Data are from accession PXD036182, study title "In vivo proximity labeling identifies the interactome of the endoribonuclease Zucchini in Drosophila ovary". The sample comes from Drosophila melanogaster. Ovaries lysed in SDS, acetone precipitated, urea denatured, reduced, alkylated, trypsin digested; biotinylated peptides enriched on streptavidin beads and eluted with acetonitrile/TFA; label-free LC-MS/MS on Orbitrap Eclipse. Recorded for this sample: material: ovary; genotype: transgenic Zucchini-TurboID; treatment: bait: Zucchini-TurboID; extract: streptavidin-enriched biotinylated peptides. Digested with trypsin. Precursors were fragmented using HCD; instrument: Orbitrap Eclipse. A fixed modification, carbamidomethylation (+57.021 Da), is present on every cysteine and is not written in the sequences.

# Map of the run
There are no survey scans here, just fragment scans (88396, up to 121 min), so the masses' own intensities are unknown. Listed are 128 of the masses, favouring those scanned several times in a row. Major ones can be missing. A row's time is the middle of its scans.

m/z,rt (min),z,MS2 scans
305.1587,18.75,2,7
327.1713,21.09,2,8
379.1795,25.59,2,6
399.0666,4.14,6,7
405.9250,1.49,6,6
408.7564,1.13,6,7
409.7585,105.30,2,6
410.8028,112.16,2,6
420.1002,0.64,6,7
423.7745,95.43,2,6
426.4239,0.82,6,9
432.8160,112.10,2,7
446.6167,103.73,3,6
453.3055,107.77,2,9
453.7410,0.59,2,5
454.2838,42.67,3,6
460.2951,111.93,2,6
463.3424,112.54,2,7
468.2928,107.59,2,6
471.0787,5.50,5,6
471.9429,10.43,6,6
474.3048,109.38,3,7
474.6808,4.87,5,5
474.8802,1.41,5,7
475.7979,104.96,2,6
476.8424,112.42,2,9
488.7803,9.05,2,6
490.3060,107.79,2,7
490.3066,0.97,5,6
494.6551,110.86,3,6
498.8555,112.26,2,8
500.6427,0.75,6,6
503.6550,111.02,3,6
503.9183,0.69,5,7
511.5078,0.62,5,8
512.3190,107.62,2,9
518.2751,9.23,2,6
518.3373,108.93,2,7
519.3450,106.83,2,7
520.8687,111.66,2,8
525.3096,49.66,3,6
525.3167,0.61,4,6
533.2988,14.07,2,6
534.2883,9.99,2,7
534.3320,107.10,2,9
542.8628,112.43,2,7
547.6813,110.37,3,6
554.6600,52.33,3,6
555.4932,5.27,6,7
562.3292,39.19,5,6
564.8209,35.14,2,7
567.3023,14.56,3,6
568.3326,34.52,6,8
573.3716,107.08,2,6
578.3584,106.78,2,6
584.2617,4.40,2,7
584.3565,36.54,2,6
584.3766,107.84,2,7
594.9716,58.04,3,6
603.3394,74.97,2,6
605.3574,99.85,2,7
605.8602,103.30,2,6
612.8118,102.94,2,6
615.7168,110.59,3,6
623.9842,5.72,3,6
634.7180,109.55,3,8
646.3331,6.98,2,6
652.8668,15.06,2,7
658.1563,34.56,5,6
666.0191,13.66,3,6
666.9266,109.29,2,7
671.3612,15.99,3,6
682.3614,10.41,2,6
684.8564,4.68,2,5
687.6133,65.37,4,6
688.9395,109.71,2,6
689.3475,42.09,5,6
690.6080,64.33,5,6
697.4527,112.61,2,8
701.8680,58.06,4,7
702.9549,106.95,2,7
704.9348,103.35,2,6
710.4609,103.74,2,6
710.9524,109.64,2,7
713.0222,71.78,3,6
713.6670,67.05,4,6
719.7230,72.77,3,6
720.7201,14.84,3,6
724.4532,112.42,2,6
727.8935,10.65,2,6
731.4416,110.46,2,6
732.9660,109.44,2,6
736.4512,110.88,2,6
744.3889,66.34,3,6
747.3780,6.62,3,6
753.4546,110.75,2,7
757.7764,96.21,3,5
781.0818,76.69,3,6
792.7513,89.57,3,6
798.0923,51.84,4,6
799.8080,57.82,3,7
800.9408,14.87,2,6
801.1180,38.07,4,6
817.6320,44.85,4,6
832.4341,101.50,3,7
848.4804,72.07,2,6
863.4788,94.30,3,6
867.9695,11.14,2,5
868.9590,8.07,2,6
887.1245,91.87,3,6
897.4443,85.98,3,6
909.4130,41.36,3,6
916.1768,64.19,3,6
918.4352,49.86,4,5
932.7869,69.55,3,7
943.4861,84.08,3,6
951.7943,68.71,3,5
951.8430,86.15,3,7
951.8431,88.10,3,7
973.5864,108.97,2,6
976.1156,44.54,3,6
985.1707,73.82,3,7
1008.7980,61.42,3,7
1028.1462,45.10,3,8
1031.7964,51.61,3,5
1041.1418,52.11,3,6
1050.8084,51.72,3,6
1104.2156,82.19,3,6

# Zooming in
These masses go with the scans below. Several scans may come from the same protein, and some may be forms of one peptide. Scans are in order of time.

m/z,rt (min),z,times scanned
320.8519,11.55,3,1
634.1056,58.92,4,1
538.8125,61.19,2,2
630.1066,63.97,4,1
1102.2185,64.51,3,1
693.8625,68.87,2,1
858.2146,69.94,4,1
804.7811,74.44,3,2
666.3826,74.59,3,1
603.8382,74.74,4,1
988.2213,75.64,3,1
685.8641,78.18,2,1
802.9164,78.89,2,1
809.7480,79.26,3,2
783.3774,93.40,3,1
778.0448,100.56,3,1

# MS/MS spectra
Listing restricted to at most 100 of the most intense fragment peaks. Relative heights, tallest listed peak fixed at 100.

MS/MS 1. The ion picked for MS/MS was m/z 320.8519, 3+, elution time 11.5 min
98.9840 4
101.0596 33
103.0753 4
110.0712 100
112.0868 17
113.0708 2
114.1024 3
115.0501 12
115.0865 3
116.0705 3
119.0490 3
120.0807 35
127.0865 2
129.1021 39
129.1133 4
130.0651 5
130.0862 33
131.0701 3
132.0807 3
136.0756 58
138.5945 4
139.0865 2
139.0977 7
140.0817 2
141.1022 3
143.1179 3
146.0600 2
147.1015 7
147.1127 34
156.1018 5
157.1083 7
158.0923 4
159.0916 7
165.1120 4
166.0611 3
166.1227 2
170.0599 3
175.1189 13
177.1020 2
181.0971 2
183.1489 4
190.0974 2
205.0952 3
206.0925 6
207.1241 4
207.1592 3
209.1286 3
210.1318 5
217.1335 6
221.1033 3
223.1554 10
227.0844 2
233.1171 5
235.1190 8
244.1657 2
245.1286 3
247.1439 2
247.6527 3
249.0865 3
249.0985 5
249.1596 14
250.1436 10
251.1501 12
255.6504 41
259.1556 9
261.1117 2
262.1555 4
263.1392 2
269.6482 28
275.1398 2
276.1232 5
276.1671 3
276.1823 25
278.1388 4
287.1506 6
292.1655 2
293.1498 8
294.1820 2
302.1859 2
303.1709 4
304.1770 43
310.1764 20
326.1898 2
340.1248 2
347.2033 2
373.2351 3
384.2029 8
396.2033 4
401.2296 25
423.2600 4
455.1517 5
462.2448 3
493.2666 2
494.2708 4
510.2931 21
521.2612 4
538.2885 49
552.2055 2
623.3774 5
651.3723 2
Top hit: RFPHLYK
Confidence: 0.99
Matched peaks: 147.1127 y1 +K, 310.1764 y2 +Y, 423.2600 y3 +L, 304.1770 b2 +RF, 401.2296 b3 +P, 538.2885 b4 +H, 269.6482 b4++, 651.3723 b5 +L, 326.1898 b5++, 129.1021 y1-H2O, 130.0862 y1-NH3, 292.1655 y2-H2O, 293.1498 y2-NH3, 287.1506 b2-NH3, 384.2029 b3-NH3, 521.2612 b4-NH3, 129.1133 a1, 276.1823 a2, 373.2351 a3, 510.2931 a4, 623.3774 a5, 207.1241 internal PH-CO, 217.1335 internal FP-CO, 223.1554 internal HL-CO, 235.1190 internal PH, 245.1286 internal FP, 251.1501 internal HL, 110.0712 imm(H), 112.0868 imm(R-NH3), 120.0807 imm(F), 136.0756 imm(Y)

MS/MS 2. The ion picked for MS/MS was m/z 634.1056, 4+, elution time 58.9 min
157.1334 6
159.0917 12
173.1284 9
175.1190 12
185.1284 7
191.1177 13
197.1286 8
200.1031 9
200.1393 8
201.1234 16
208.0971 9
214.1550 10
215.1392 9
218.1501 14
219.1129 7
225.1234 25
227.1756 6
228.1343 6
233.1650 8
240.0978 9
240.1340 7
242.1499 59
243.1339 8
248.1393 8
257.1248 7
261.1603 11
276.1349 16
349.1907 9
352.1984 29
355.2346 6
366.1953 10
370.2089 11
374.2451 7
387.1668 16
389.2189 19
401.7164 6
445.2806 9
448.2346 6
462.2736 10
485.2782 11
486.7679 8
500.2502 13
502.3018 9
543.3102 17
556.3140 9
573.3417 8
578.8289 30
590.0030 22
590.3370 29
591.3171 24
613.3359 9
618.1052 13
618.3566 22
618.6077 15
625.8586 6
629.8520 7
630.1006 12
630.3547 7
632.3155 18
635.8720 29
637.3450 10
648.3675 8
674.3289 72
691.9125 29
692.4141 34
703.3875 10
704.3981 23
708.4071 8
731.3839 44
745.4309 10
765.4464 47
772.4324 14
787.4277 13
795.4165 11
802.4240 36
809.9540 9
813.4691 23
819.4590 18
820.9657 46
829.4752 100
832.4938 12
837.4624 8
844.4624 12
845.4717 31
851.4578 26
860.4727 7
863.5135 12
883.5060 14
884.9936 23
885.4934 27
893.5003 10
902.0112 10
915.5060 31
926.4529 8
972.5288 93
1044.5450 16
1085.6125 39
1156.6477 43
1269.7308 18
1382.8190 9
Top hit: AFERQVIAELRM[Oxidation]LQKIELMAK
Confidence: 0.99
Matched peaks: 218.1501 y2 +AK, 349.1907 y3 +M, 462.2736 y4 +L, 591.3171 y5 +E, 704.3981 y6 +I, 832.4938 y7 +K, 745.4309 y12++, 809.9540 y13++ +E, 845.4717 y14++ +A, 902.0112 y15++ +I, 772.4324 y19+++, 219.1129 b2 +AF, 632.3155 b5 +ERQ, 731.3839 b6 +V, 366.1953 b6++, 844.4624 b7 +I, 915.5060 b8 +A, 1044.5450 b9 +E, 787.4277 b13++, 851.4578 b14++ +Q, 648.3675 b16+++ +KI, 200.1393 y2-H2O, 201.1234 y2-NH3, 813.4691 y14-CH4SO++, 893.5003 y15-NH3++, 191.1177 a2, 703.3875 a6, 618.1052 parent-CH4SO++++, 629.8520 parent-NH3++++, 618.3566 parent-CH4SO++++ M+1, 618.6077 parent-CH4SO++++ M+2, 630.1006 parent-NH3++++ M+1, 630.3547 parent-NH3++++ M+2
Probably co-isolated: IQQFLLAIGIKPECLR, 3+, precursor 633.70. Ions: 175.1190 y1, 242.1499 b2, 370.2089 b3, 448.2346 y3, 674.3289 y5, 802.4240 y6, 972.5288 y8, 1085.6125 y9, 1156.6477 y10, 1269.7308 y11, 1382.8190 y12

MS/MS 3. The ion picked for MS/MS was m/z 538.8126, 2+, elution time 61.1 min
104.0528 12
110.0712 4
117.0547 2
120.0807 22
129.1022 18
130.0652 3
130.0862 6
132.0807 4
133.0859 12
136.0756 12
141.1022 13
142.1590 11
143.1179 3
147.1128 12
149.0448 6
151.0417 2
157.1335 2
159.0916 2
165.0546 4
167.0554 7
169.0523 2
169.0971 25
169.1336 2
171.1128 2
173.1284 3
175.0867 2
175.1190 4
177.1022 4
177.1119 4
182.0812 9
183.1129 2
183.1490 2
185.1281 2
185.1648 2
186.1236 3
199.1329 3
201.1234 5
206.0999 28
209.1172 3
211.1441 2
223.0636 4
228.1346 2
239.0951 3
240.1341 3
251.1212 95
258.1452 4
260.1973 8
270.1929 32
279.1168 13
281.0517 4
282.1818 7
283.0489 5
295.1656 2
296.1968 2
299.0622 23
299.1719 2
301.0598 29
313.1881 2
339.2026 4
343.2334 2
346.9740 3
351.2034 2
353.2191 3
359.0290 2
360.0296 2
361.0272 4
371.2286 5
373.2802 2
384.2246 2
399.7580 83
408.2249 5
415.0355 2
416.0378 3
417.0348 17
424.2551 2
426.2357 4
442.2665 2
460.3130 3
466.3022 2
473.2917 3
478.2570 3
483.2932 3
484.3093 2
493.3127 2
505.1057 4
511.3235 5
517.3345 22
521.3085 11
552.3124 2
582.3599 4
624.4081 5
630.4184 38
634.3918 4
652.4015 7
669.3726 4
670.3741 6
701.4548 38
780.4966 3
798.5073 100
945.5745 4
Top hit: MFPALGSLLK
Confidence: 0.99
Matched peaks: 147.1128 y1 +K, 260.1973 y2 +L, 373.2802 y3 +L, 460.3130 y4 +S, 517.3345 y5 +G, 630.4184 y6 +L, 701.4548 y7 +A, 798.5073 y8 +P, 399.7580 y8++, 945.5745 y9 +F, 473.2917 y9++, 279.1168 b2 +MF, 129.1022 y1-H2O, 130.0862 y1-NH3, 780.4966 y8-H2O, 251.1212 a2, 141.1022 internal PA-CO, 143.1179 internal LG-CO, 157.1335 internal AL-CO, 169.0971 internal PA, 171.1128 internal LG, 173.1284 internal SL-CO, 183.1129 internal SL-H2O, 185.1281 internal AL, 201.1234 internal SL, 240.1341 internal LGS-H2O, 258.1452 internal LGS, 282.1818 internal PAL, 339.2026 internal PALG, 371.2286 internal LGSL, 426.2357 internal PALGS, 104.0528 imm(M), 120.0807 imm(F)

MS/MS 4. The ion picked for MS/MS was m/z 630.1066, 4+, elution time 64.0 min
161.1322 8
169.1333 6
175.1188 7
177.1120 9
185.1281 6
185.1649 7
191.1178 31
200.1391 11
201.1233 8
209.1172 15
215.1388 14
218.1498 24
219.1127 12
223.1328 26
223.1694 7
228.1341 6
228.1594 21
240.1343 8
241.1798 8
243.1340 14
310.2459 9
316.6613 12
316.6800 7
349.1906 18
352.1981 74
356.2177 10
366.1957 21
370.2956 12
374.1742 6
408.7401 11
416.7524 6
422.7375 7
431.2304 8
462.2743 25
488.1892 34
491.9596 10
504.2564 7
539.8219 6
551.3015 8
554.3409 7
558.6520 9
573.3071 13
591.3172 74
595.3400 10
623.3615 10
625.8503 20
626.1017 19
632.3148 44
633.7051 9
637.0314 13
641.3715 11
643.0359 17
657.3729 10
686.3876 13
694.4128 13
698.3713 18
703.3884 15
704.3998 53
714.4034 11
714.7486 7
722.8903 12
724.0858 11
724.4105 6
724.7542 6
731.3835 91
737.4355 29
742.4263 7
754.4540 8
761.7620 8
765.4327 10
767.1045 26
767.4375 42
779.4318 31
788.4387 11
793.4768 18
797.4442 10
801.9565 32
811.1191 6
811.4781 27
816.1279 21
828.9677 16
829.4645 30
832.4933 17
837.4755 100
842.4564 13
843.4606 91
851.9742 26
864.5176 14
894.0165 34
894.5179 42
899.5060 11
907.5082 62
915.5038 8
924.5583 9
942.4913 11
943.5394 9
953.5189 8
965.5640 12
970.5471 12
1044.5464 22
Compared with scan 2, the neutral mass is about 16.00 Da lighter. Shared peaks include scan 2's b8, b9, y2, y3, y4, y5, y6 and y7. Moved by the same mass, divided by the ion's charge: that scan's b13++ to 779.4318, b14++ to 843.4606, b16+++ to 643.0359, y12++ to 737.4355, y13++ to 801.9565.
Top hit: AFERQVIAELRMLQKIELMAK
Confidence: 0.99
Matched peaks: 218.1498 y2 +AK, 349.1906 y3 +M, 462.2743 y4 +L, 591.3172 y5 +E, 704.3998 y6 +I, 832.4933 y7 +K, 416.7524 y7++, 737.4355 y12++, 491.9596 y12+++, 801.9565 y13++ +E, 837.4755 y14++ +A, 558.6520 y14+++, 894.0165 y15++ +I, 724.0858 y18+++ +RQV, 767.1045 y19+++ +E, 816.1279 y20+++ +F, 219.1127 b2 +AF, 504.2564 b4 +ER, 632.3148 b5 +Q, 316.6613 b5++, 731.3835 b6 +V, 366.1957 b6++, 422.7375 b7++ +I, 915.5038 b8 +A, 1044.5464 b9 +E, 657.3729 b11++ +LR, 722.8903 b12++ +M, 779.4318 b13++ +L, 843.4606 b14++ +Q, 907.5082 b15++ +K, 643.0359 b16+++ +I, 200.1391 y2-H2O, 201.1233 y2-NH3, 573.3071 y5-H2O, 686.3876 y6-H2O, 828.9677 y14-NH3++, 191.1178 a2, 703.3884 a6, 625.8503 parent-NH3++++, 185.1281 internal IA, 215.1388 internal EL-CO, 228.1341 internal QV, 243.1340 internal EL, 356.2177 internal IEL, 374.1742 internal ELM, 626.1017 parent-NH3++++ M+1, 767.4375 y19+++ M+1, 829.4645 y14-NH3++ M+1, 894.5179 y15++ M+1

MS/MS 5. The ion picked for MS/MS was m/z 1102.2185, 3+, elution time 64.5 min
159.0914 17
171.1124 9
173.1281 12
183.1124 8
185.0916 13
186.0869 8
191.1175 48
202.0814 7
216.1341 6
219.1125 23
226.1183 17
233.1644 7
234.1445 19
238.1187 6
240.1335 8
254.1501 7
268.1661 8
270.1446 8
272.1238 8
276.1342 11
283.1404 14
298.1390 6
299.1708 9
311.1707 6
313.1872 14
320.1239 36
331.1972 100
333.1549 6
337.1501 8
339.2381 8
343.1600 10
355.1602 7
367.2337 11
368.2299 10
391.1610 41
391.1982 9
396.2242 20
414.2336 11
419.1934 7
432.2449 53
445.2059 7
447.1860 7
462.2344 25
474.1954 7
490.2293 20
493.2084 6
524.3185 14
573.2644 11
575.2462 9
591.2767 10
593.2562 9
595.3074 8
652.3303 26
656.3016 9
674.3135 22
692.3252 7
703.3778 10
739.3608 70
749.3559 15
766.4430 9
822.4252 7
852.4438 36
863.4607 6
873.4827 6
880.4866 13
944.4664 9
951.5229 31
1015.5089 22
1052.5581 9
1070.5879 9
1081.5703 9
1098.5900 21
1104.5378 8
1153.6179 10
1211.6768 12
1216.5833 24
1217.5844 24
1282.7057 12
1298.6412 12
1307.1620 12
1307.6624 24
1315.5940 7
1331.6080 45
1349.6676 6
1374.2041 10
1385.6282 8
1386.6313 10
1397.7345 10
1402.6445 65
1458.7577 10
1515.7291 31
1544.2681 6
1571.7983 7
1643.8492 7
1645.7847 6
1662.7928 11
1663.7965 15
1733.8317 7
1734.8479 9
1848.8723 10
Top hit: AFGDVTTPQGLKELNAFLADNSYISGYTPSK
Confidence: 0.99
Matched peaks: 234.1445 y2 +SK, 331.1972 y3 +P, 432.2449 y4 +T, 595.3074 y5 +Y, 652.3303 y6 +G, 739.3608 y7 +S, 852.4438 y8 +I, 1015.5089 y9 +Y, 1216.5833 y11 +NS, 1331.6080 y12 +D, 1402.6445 y13 +A, 1515.7291 y14 +L, 1662.7928 y15 +F, 1733.8317 y16 +A, 1307.1620 y24++, 219.1125 b2 +AF, 276.1342 b3 +G, 391.1610 b4 +D, 490.2293 b5 +V, 591.2767 b6 +T, 692.3252 b7 +T, 1571.7983 b15, 216.1341 y2-H2O, 313.1872 y3-H2O, 414.2336 y4-H2O, 1385.6282 y13-NH3, 1645.7847 y15-NH3, 1298.6412 y24-NH3++, 573.2644 b6-H2O, 674.3135 b7-H2O, 191.1175 a2, 462.2344 a5, 171.1124 internal GL, 185.0916 internal PS, 186.0869 internal QG, 202.0814 internal NS, 226.1183 internal PQ, 272.1238 internal GDV, 283.1404 internal PQG, 299.1708 internal QGL, 320.1239 internal FGD, 333.1549 internal NAF, 396.2242 internal PQGL, 419.1934 internal FGDV, 524.3185 internal PQGLK, 1217.5844 y11 M+1, 1307.6624 y24++ M+1, 1386.6313 y13-NH3 M+1, 1663.7965 y15 M+1, 1734.8479 y16 M+1

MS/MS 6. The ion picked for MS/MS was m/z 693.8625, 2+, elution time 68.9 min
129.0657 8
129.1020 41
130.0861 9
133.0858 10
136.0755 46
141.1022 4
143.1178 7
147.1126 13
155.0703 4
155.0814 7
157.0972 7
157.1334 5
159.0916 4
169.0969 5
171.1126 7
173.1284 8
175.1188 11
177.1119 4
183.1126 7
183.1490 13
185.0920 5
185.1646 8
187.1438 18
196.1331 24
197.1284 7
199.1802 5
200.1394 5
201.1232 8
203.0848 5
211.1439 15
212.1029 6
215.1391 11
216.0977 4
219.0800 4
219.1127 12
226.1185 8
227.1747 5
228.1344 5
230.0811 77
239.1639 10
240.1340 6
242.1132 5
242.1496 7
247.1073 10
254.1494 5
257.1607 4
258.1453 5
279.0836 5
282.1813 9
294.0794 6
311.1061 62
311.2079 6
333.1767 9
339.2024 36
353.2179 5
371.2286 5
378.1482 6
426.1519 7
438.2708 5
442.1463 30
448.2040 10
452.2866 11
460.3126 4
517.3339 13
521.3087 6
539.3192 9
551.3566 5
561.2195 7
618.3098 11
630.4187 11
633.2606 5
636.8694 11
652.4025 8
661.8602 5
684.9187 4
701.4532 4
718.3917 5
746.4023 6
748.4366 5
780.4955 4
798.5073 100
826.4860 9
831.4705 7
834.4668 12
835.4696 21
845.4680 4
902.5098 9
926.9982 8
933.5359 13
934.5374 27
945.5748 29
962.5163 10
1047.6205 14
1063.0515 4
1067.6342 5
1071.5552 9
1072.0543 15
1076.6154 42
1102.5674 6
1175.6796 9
Relative to scan 3, this peptide measures about 310.10 Da heavier. Shared peaks include that scan's y1, y4, y5, y6, y7, y8 and y9.
Top hit: YM[Oxidation]MFPALGSLLK
Confidence: 0.99
Matched peaks: 147.1126 y1 +K, 460.3126 y4 +SLL, 517.3339 y5 +G, 630.4187 y6 +L, 701.4532 y7 +A, 798.5073 y8 +P, 945.5748 y9 +F, 1076.6154 y10 +M, 311.1061 b2 +YM[Oxidation], 442.1463 b3 +M, 129.1020 y1-H2O, 130.0861 y1-NH3, 780.4955 y8-H2O, 247.1073 b2-CH4SO, 378.1482 b3-CH4SO, 661.8602 parent-CH4SO++, 240.1340 internal LGS-H2O, 242.1496 internal ALG, 258.1453 internal LGS, 282.1813 internal PAL, 339.2024 internal PALG, 371.2286 internal LGSL, 426.1519 internal M[Oxidation]MF, 539.3192 internal PALGSL, 136.0755 imm(Y)

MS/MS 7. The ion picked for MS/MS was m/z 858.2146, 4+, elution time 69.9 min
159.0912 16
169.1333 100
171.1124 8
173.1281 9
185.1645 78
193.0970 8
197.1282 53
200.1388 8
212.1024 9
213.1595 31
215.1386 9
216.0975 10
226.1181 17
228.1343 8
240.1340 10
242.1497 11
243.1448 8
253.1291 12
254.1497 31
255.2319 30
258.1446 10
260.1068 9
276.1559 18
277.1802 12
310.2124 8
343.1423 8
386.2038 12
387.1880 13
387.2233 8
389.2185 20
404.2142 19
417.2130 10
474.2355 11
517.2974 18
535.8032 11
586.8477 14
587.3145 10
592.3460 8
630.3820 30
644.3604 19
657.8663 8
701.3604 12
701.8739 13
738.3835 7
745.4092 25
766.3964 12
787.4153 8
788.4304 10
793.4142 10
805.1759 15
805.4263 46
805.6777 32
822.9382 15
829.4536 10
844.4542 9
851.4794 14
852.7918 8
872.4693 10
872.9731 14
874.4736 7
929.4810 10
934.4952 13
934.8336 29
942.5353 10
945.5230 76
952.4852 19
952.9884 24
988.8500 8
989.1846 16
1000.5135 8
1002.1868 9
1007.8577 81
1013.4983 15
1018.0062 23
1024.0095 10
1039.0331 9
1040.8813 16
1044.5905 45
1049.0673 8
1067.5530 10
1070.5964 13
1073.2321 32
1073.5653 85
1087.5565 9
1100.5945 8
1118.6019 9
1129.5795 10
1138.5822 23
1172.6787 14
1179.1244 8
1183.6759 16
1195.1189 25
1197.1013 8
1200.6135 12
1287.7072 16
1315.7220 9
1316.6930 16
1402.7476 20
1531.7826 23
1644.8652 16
Top hit: LVPVGYGINKLQIMCVIEDDKVSIDLLQEK
Confidence: 0.99
Matched peaks: 276.1559 y2 +EK, 404.2142 y3 +Q, 517.2974 y4 +L, 630.3820 y5 +L, 745.4092 y6 +D, 945.5230 y8 +SI, 1044.5905 y9 +V, 1172.6787 y10 +K, 586.8477 y10++, 1287.7072 y11 +D, 644.3604 y11++, 1402.7476 y12 +D, 701.8739 y12++, 1531.7826 y13 +E, 766.3964 y13++, 1644.8652 y14 +I, 822.9382 y14++, 872.4693 y15++ +V, 952.4852 y16++ +C, 1018.0062 y17++ +M, 1138.5822 y19++ +QI, 1195.1189 y20++ +L, 934.4952 y24+++, 988.8500 y25+++ +Y, 1007.8577 y26+++ +G, 1040.8813 y27+++ +V, 1073.2321 y28+++ +P, 805.1759 y28++++, 213.1595 b2 +LV, 310.2124 b3 +P, 1129.5795 b20++, 258.1446 y2-H2O, 386.2038 y3-H2O, 387.1880 y3-NH3, 185.1645 a2, 169.1333 internal VP-CO, 171.1124 internal GI, 197.1282 internal VP, 200.1388 internal IN-CO, 228.1343 internal IN, 242.1497 internal LQ, 243.1448 internal NK, 254.1497 internal PVG, 260.1068 internal CV, 417.2130 internal PVGY, 474.2355 internal PVGYG, 587.3145 internal PVGYGI, 805.4263 y28++++ M+1, 805.6777 y28++++ M+2, 872.9731 y15++ M+1, 934.8336 y24+++ M+1, 952.9884 y16++ M+1, 989.1846 y25+++ M+1, 1073.5653 y28+++ M+1

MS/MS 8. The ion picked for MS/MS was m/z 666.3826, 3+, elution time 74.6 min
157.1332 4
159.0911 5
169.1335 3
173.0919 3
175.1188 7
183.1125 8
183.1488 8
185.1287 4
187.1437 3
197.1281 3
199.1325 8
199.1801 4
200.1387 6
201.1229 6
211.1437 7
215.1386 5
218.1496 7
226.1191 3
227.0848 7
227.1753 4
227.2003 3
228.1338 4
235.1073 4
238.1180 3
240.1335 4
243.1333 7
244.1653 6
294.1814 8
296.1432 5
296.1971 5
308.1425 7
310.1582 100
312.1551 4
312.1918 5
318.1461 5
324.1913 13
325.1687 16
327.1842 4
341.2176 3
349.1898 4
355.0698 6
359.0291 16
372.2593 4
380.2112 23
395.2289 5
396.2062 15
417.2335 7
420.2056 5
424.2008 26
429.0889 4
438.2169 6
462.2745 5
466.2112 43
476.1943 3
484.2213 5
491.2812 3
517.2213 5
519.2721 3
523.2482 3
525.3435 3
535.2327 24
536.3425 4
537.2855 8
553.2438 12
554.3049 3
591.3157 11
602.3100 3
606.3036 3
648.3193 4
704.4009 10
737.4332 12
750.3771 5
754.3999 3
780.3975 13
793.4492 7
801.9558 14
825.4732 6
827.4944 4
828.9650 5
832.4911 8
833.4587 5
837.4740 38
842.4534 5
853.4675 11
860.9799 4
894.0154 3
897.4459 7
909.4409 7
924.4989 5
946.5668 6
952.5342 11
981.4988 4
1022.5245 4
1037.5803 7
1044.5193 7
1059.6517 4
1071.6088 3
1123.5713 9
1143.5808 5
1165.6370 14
Against scan 4, this peptide measures about 520.27 Da lighter. Recurring here: that scan's y4, y5, y6, y7, y12++, y13++, y14++ and y15++. Shifted by that mass: that scan's b8 to 395.2289 (b4 here).
Top hit: [Gln->pyro-Glu]-QVIAELRMLQKIELMAK
Confidence: 0.99
Matched peaks: 218.1496 y2 +AK, 349.1898 y3 +M, 462.2745 y4 +L, 591.3157 y5 +E, 704.4009 y6 +I, 832.4911 y7 +K, 737.4332 y12++, 801.9558 y13++ +E, 837.4740 y14++ +A, 894.0154 y15++ +I, 324.1913 b3 +[Gln->pyro-Glu]-QVI, 395.2289 b4 +A, 793.4492 b7 +ELR, 924.4989 b8 +M, 1037.5803 b9 +L, 1165.6370 b10 +Q, 200.1387 y2-H2O, 201.1229 y2-NH3, 828.9650 y14-NH3++, 183.1125 a2, 296.1971 a3

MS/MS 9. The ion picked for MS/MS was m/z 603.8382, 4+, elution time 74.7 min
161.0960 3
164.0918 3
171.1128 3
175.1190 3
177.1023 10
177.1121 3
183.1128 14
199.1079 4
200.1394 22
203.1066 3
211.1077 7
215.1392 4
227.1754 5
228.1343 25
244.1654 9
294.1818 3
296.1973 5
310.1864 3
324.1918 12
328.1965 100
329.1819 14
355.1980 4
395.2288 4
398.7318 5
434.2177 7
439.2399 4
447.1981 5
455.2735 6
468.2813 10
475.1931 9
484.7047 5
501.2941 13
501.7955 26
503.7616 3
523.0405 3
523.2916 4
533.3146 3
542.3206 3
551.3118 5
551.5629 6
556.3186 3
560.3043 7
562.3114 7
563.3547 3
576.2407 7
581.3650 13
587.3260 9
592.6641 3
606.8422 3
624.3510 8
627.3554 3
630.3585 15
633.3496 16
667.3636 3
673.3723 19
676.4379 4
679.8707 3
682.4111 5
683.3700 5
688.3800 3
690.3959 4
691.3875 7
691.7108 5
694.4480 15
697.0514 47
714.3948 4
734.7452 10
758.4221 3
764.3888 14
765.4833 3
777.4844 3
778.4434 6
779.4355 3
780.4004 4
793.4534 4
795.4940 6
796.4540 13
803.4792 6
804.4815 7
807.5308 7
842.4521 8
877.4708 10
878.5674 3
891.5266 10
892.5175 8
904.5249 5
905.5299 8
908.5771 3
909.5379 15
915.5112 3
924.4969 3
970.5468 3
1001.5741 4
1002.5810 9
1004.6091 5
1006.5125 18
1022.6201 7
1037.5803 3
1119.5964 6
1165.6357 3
Relative to scan 8, this peptide measures about 415.20 Da heavier. Recurring here: scan 8's b3, b4, b7, b8, b9 and b10. Shifted by that mass: scan 8's y2 to 633.3496 (y5 here), y3 to 764.3888 (y6 here), y4 to 877.4708 (y7 here), y5 to 1006.5125 (y8 here), y6 to 1119.5964 (y9 here).
Top hit: [Gln->pyro-Glu]-QVIAELRMLQKIELMAKQMR
Confidence: 0.99
Matched peaks: 175.1190 y1 +R, 434.2177 y3 +QM, 562.3114 y4 +K, 633.3496 y5 +A, 764.3888 y6 +M, 877.4708 y7 +L, 439.2399 y7++, 1006.5125 y8 +E, 503.7616 y8++, 1119.5964 y9 +I, 560.3043 y9++, 624.3510 y10++ +K, 688.3800 y11++ +Q, 592.6641 y14+++ +RML, 630.3585 y15+++ +L, 673.3723 y16+++ +E, 697.0514 y17+++ +A, 523.0405 y17++++, 734.7452 y18+++ +I, 551.3118 y18++++, 211.1077 b2 +[Gln->pyro-Glu]-QV, 324.1918 b3 +I, 395.2288 b4 +A, 793.4534 b7 +ELR, 924.4969 b8 +M, 1037.5803 b9 +L, 1165.6357 b10 +Q, 679.8707 y11-NH3++, 183.1128 a2, 296.1973 a3, 328.1965 internal AKQ, 523.2916 y17++++ M+1, 551.5629 y18++++ M+1
Probably co-isolated: GFPTLFWLPK, 2+, precursor 603.34. Ions: 244.1654 y2, 690.3959 y5, 803.4792 y6, 904.5249 y7, 1001.5741 y8

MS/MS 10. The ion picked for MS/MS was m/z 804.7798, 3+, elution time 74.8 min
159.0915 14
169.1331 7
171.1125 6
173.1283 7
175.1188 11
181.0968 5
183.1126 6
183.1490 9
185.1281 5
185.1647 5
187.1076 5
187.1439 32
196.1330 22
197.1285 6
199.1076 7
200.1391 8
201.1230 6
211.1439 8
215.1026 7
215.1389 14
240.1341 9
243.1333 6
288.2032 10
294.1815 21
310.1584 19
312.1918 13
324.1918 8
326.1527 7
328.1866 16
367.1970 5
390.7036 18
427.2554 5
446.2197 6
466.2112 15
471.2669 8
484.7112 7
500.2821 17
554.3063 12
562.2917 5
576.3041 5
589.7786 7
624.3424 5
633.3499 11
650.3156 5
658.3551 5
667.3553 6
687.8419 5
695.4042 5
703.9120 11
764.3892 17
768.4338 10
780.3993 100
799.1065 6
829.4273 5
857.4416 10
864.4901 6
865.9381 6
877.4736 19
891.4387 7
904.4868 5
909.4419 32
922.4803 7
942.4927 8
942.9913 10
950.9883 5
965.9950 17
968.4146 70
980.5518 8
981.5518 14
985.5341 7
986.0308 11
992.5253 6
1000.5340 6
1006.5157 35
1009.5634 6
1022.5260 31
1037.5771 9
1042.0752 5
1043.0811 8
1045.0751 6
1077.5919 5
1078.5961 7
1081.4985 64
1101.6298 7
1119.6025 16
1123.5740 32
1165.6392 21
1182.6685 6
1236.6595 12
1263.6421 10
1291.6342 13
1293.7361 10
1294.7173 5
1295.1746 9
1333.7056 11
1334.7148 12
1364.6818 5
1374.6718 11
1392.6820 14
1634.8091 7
Same neutral mass as scan 9, at another charge and at about the same time. Shared peaks include scan 9's b9, b10, y1, y5, y6, y7, y8 and y9.
Top hit: [Gln->pyro-Glu]-QVIAELRMLQKIELMAKQMR
Confidence: 0.99
Matched peaks: 175.1188 y1 +R, 633.3499 y5, 764.3892 y6 +M, 877.4736 y7 +L, 1006.5157 y8 +E, 1119.6025 y9 +I, 1009.5634 y16++, 1045.0751 y17++ +A, 324.1918 b3 +[Gln->pyro-Glu]-QVI, 1037.5771 b9, 1165.6392 b10 +Q, 1293.7361 b11 +K, 703.9120 b12++ +I, 768.4338 b13++ +E, 695.4042 b12-NH3++, 981.5518 b17-NH3++, 183.1126 a2, 799.1065 parent-NH3+++

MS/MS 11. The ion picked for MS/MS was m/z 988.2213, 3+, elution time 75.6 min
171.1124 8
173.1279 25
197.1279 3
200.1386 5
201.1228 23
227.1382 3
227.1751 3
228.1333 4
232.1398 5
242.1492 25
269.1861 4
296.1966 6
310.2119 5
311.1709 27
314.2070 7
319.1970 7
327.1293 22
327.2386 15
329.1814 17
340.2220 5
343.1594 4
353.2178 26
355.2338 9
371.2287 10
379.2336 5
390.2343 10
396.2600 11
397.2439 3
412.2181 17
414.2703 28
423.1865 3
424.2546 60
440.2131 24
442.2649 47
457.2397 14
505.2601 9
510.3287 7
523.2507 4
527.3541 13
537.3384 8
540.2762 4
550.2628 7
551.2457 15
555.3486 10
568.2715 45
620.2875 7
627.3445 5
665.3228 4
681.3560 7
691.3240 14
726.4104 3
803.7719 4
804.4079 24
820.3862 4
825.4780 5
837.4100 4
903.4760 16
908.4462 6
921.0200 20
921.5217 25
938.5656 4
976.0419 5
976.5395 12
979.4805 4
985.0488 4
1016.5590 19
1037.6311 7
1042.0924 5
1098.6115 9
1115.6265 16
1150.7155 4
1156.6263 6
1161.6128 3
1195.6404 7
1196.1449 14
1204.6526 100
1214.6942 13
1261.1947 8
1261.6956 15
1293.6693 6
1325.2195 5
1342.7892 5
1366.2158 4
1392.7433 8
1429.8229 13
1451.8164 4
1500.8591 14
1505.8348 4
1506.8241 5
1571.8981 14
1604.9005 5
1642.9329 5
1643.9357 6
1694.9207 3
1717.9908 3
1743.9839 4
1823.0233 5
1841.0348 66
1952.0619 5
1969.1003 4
Top hit: SILGAIPDNLQPTAAASKVVLVLADDATAK
Confidence: 0.99
Matched peaks: 319.1970 y3 +TAK, 390.2343 y4 +A, 505.2601 y5 +D, 620.2875 y6 +D, 691.3240 y7 +A, 804.4079 y8 +L, 903.4760 y9 +V, 1016.5590 y10 +L, 1115.6265 y11 +V, 1214.6942 y12 +V, 1342.7892 y13 +K, 1429.8229 y14 +S, 1500.8591 y15 +A, 1571.8981 y16 +A, 1642.9329 y17 +A, 1743.9839 y18 +T, 1841.0348 y19 +P, 921.0200 y19++, 1969.1003 y20 +Q, 985.0488 y20++, 1098.6115 y22++ +NL, 1204.6526 y24++ +PD, 1261.1947 y25++ +I, 1325.2195 y27++ +GA, 201.1228 b2 +SI, 314.2070 b3 +L, 371.2287 b4 +G, 442.2649 b5 +A, 555.3486 b6 +I, 200.1386 y2-H2O, 1823.0233 y19-H2O, 1952.0619 y20-NH3, 976.0419 y20-H2O++, 1195.6404 y24-H2O++, 1196.1449 y24-NH3++, 296.1966 b3-H2O, 353.2178 b4-H2O, 424.2546 b5-H2O, 537.3384 b6-H2O, 976.5395 b10-H2O, 173.1279 a2, 414.2703 a5, 527.3541 a6, 171.1124 internal LG, 227.1751 internal IL, 228.1333 internal NL, 242.1492 internal LQ, 327.1293 internal PDN, 327.2386 internal KVV, 343.1594 internal DNL, 355.2338 internal ILGA, 412.2181 internal PTAAA, 440.2131 internal IPDN, 568.2715 internal PDNLQ, 665.3228 internal PDNLQP, 921.5217 y19++ M+1, 1261.6956 y25++ M+1, 1643.9357 y17 M+1

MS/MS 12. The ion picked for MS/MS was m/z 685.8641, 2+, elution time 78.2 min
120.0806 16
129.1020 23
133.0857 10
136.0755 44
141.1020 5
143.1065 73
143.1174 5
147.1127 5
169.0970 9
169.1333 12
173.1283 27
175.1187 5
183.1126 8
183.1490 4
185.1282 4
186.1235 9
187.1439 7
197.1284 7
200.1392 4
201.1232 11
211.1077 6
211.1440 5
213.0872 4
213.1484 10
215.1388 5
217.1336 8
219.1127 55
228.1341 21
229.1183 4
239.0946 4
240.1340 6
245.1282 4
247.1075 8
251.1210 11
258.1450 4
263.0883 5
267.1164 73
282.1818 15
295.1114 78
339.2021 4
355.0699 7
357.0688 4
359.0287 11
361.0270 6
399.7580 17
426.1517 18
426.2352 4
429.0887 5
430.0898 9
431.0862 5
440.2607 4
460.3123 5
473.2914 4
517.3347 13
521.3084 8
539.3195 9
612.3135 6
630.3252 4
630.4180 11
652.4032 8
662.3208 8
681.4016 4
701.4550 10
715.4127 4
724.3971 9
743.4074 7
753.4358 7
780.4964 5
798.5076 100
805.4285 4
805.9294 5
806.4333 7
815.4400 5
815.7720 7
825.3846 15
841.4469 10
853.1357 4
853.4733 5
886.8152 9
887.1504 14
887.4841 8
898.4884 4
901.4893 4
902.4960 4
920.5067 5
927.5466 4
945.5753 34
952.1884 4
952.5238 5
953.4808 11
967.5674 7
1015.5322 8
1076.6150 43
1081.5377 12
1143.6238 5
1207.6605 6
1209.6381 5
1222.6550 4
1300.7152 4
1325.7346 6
Against scan 6, the neutral mass is about 16.00 Da lighter. The peaks in common include that scan's y1, y4, y5, y6, y7, y8, y9 and y10. Moved by the same mass: that scan's b2 to 295.1114, b3 to 426.1517.
Top hit: YMMFPALGSLLK
Confidence: 0.99
Matched peaks: 147.1127 y1 +K, 460.3123 y4 +SLL, 517.3347 y5 +G, 630.4180 y6 +L, 701.4550 y7 +A, 798.5076 y8 +P, 399.7580 y8++, 945.5753 y9 +F, 473.2914 y9++, 1076.6150 y10 +M, 1207.6605 y11 +M, 295.1114 b2 +YM, 426.1517 b3 +M, 129.1020 y1-H2O, 780.4964 y8-H2O, 267.1164 a2, 141.1020 internal PA-CO, 169.0970 internal PA, 173.1283 internal SL-CO, 183.1126 internal SL-H2O, 185.1282 internal AL, 201.1232 internal SL, 217.1336 internal FP-CO, 240.1340 internal LGS-H2O, 245.1282 internal FP, 258.1450 internal LGS, 263.0883 internal MM, 282.1818 internal PAL, 339.2021 internal PALG, 426.2352 internal PALGS, 539.3195 internal PALGSL, 120.0806 imm(F), 136.0755 imm(Y)

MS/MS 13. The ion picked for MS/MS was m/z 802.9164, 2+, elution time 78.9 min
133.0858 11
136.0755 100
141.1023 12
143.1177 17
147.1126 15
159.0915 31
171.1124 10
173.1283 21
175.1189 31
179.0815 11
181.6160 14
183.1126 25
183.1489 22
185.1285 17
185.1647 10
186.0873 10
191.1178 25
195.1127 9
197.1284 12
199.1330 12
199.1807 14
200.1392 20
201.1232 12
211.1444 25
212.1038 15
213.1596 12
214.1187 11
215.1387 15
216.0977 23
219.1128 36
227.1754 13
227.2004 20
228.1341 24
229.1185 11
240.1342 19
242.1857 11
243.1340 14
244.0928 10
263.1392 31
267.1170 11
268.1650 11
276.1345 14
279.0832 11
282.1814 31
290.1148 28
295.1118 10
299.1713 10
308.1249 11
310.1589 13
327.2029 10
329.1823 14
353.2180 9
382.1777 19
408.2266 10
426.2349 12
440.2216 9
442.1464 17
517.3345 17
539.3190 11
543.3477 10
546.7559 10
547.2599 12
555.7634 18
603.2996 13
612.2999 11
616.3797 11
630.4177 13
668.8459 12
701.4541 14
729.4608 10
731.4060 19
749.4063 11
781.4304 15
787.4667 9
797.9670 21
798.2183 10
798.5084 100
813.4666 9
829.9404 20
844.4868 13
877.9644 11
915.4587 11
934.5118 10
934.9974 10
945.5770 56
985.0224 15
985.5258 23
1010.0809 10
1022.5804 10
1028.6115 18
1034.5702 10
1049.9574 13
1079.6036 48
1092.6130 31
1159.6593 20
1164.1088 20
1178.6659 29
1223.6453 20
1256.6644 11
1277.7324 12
Relative to scan 6, this peptide measures about 218.11 Da heavier. Shared peaks include that scan's y1, y5, y6, y7, y8 and y9.
Top hit: AFYMM[Oxidation]FPALGSLLK
Confidence: 0.98
Matched peaks: 147.1126 y1 +K, 517.3345 y5, 630.4177 y6 +L, 701.4541 y7 +A, 798.5084 y8 +P, 945.5770 y9 +F, 1092.6130 y10 +M[Oxidation], 1223.6453 y11 +M, 219.1128 b2 +AF, 382.1777 b3 +Y, 242.1857 y2-H2O, 1028.6115 y10-CH4SO, 1159.6593 y11-CH4SO, 191.1178 a2, 282.1814 internal PAL, 329.1823 internal ALGS, 426.2349 internal PALGS, 442.1464 internal YMM[Oxidation], 539.3190 internal PALGSL, 136.0755 imm(Y)

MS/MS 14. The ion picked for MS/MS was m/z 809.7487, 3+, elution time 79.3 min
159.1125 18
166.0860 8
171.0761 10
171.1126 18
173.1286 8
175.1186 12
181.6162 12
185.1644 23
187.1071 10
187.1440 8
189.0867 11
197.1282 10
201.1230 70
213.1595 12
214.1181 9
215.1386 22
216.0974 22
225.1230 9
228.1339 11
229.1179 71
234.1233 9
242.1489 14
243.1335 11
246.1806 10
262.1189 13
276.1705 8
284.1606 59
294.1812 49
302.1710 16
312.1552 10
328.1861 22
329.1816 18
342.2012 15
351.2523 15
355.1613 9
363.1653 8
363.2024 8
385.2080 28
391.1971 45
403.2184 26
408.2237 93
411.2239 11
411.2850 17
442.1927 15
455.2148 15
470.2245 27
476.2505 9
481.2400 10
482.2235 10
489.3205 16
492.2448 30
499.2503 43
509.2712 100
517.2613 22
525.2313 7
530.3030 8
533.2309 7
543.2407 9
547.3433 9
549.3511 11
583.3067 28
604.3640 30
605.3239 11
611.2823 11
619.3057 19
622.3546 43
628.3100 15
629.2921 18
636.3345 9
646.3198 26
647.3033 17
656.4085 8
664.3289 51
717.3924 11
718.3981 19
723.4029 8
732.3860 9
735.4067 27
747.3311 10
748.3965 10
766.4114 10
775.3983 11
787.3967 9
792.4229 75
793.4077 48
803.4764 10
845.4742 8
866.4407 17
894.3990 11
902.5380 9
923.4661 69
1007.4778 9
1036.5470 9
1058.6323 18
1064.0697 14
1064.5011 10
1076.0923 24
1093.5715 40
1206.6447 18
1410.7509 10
Top hit: DIVPSEQTFGFLGLGMMGSTIVK
Confidence: 0.99
Matched peaks: 246.1806 y2 +VK, 547.3433 y5 +STI, 604.3640 y6 +G, 735.4067 y7 +M, 866.4407 y8 +M, 923.4661 y9 +G, 1036.5470 y10 +L, 1093.5715 y11 +G, 1206.6447 y12 +L, 1410.7509 y14 +GF, 229.1179 b2 +DI, 328.1861 b3 +V, 717.3924 y7-H2O, 201.1230 a2, 228.1339 internal GLG, 284.1606 internal VPS, 302.1710 internal STI, 442.1927 internal PSEQ, 543.2407 internal PSEQT

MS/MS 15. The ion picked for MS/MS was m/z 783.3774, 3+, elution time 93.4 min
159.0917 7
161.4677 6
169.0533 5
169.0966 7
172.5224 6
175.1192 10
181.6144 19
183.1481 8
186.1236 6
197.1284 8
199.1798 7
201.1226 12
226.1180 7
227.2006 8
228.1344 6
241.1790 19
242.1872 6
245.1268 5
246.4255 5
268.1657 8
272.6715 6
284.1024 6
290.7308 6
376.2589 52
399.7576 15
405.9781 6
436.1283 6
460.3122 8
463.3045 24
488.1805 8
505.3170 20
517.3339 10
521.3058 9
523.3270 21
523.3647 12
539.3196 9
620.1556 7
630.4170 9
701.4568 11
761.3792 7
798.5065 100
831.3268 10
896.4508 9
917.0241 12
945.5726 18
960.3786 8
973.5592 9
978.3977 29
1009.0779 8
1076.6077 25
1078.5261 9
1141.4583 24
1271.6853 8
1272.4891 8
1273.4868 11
Relative to scan 13, this peptide measures about 743.29 Da heavier. Shared peaks include that scan's y5, y6, y7, y8 and y9.
Top hit: TGNPQM[Oxidation]DAFYMMFPALGSLLK
Confidence: 0.99
Matched peaks: 460.3122 y4, 517.3339 y5 +G, 630.4170 y6 +L, 701.4568 y7 +A, 798.5065 y8 +P, 399.7576 y8++, 945.5726 y9 +F, 1076.6077 y10 +M, 831.3268 b8, 978.3977 b9 +F, 1141.4583 b10 +Y, 1272.4891 b11 +M, 242.1872 y2-H2O, 960.3786 b9-H2O, 245.1268 a3, 488.1805 internal PQM[Oxidation]D, 539.3196 internal PALGSL, 1273.4868 b11 M+1

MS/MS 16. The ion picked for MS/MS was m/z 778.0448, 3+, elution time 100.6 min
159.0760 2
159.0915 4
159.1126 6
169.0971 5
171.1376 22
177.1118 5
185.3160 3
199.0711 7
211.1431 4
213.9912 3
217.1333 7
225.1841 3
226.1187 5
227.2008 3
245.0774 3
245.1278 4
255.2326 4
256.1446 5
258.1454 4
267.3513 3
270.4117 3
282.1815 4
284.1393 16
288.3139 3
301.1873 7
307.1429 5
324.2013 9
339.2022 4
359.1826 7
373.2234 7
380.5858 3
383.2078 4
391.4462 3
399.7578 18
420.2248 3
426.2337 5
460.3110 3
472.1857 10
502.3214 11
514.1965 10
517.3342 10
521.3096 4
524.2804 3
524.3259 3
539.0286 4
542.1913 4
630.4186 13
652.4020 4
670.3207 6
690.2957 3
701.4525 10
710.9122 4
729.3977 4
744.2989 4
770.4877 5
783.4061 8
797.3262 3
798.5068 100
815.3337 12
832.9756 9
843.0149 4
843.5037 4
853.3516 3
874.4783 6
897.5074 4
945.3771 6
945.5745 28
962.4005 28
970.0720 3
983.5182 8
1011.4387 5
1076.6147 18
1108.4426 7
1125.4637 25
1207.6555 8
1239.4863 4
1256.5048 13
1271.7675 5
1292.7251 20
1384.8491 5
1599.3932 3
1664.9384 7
Relative to scan 15, this peptide measures about 16.00 Da lighter. Shared peaks include scan 15's y4, y5, y6, y7, y8, y8++, y9 and y10. Shifted by that mass: scan 15's b8 to 815.3337, b9 to 962.4005, b10 to 1125.4637, b11 to 1256.5048.
Top hit: TGNPQMDAFYMMFPALGSLLK
Confidence: 0.99
Matched peaks: 460.3110 y4, 517.3342 y5 +G, 630.4186 y6 +L, 701.4525 y7 +A, 798.5068 y8 +P, 399.7578 y8++, 945.5745 y9 +F, 1076.6147 y10 +M, 1207.6555 y11 +M, 159.0760 b2 +TG, 744.2989 b7, 815.3337 b8 +A, 962.4005 b9 +F, 1125.4637 b10 +Y, 1256.5048 b11 +M, 797.3262 b8-H2O, 945.3771 b9-NH3, 1108.4426 b10-NH3, 1239.4863 b11-NH3, 169.0971 internal PA, 217.1333 internal FP-CO, 226.1187 internal PQ, 245.1278 internal FP, 258.1454 internal LGS, 282.1815 internal PAL, 339.2022 internal PALG, 426.2337 internal PALGS, 472.1857 internal PQMD
Probably co-isolated: ESAPWVPFKPVLSLLSYLCK, 3+, precursor 778.76. Ions: 307.1429 y2, 420.2248 y3, 670.3207 b6, 783.4061 y6, 983.5182 y8, 1292.7251 y11, 1664.9384 b15

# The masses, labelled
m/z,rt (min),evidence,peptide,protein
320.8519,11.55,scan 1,RFPHLYK,dec
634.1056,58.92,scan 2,AFERQVIAELRM[Oxidation]LQKIELMAK,dec
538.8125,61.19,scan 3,MFPALGSLLK,dec
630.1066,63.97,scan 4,AFERQVIAELRMLQKIELMAK,dec
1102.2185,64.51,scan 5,AFGDVTTPQGLKELNAFLADNSYISGYTPSK,eEF1beta
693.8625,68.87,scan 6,YM[Oxidation]MFPALGSLLK,dec
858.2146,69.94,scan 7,LVPVGYGINKLQIMCVIEDDKVSIDLLQEK,eEF1beta
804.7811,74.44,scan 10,[Gln->pyro-Glu]-QVIAELRMLQKIELMAKQMR,dec
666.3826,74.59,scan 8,[Gln->pyro-Glu]-QVIAELRMLQKIELMAK,dec
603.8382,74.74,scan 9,[Gln->pyro-Glu]-QVIAELRMLQKIELMAKQMR,dec
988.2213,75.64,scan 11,SILGAIPDNLQPTAAASKVVLVLADDATAK,dec
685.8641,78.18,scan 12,YMMFPALGSLLK,dec
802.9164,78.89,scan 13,AFYMM[Oxidation]FPALGSLLK,dec
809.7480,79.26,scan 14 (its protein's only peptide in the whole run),DIVPSEQTFGFLGLGMMGSTIVK,Ndf (rests on one peptide)
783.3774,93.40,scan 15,TGNPQM[Oxidation]DAFYMMFPALGSLLK,dec
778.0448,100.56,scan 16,TGNPQMDAFYMMFPALGSLLK,dec

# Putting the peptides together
- Scans 1, 2, 3, 4, 6, 8, 9, 10, 11, 12, 13, 15 and 16: 9 peptides of Defective chorion protein, FC125 isoform (dec, P18169). These scans cover residues 64-84, 93-122, 356-379 and 1094-1100 of its 1208 residues.
- Scans 5 and 7: 2 peptides of Probable elongation factor 1-beta (eEF1beta, O96827). These scans cover residues 2-32 and 174-203 of its 222 residues.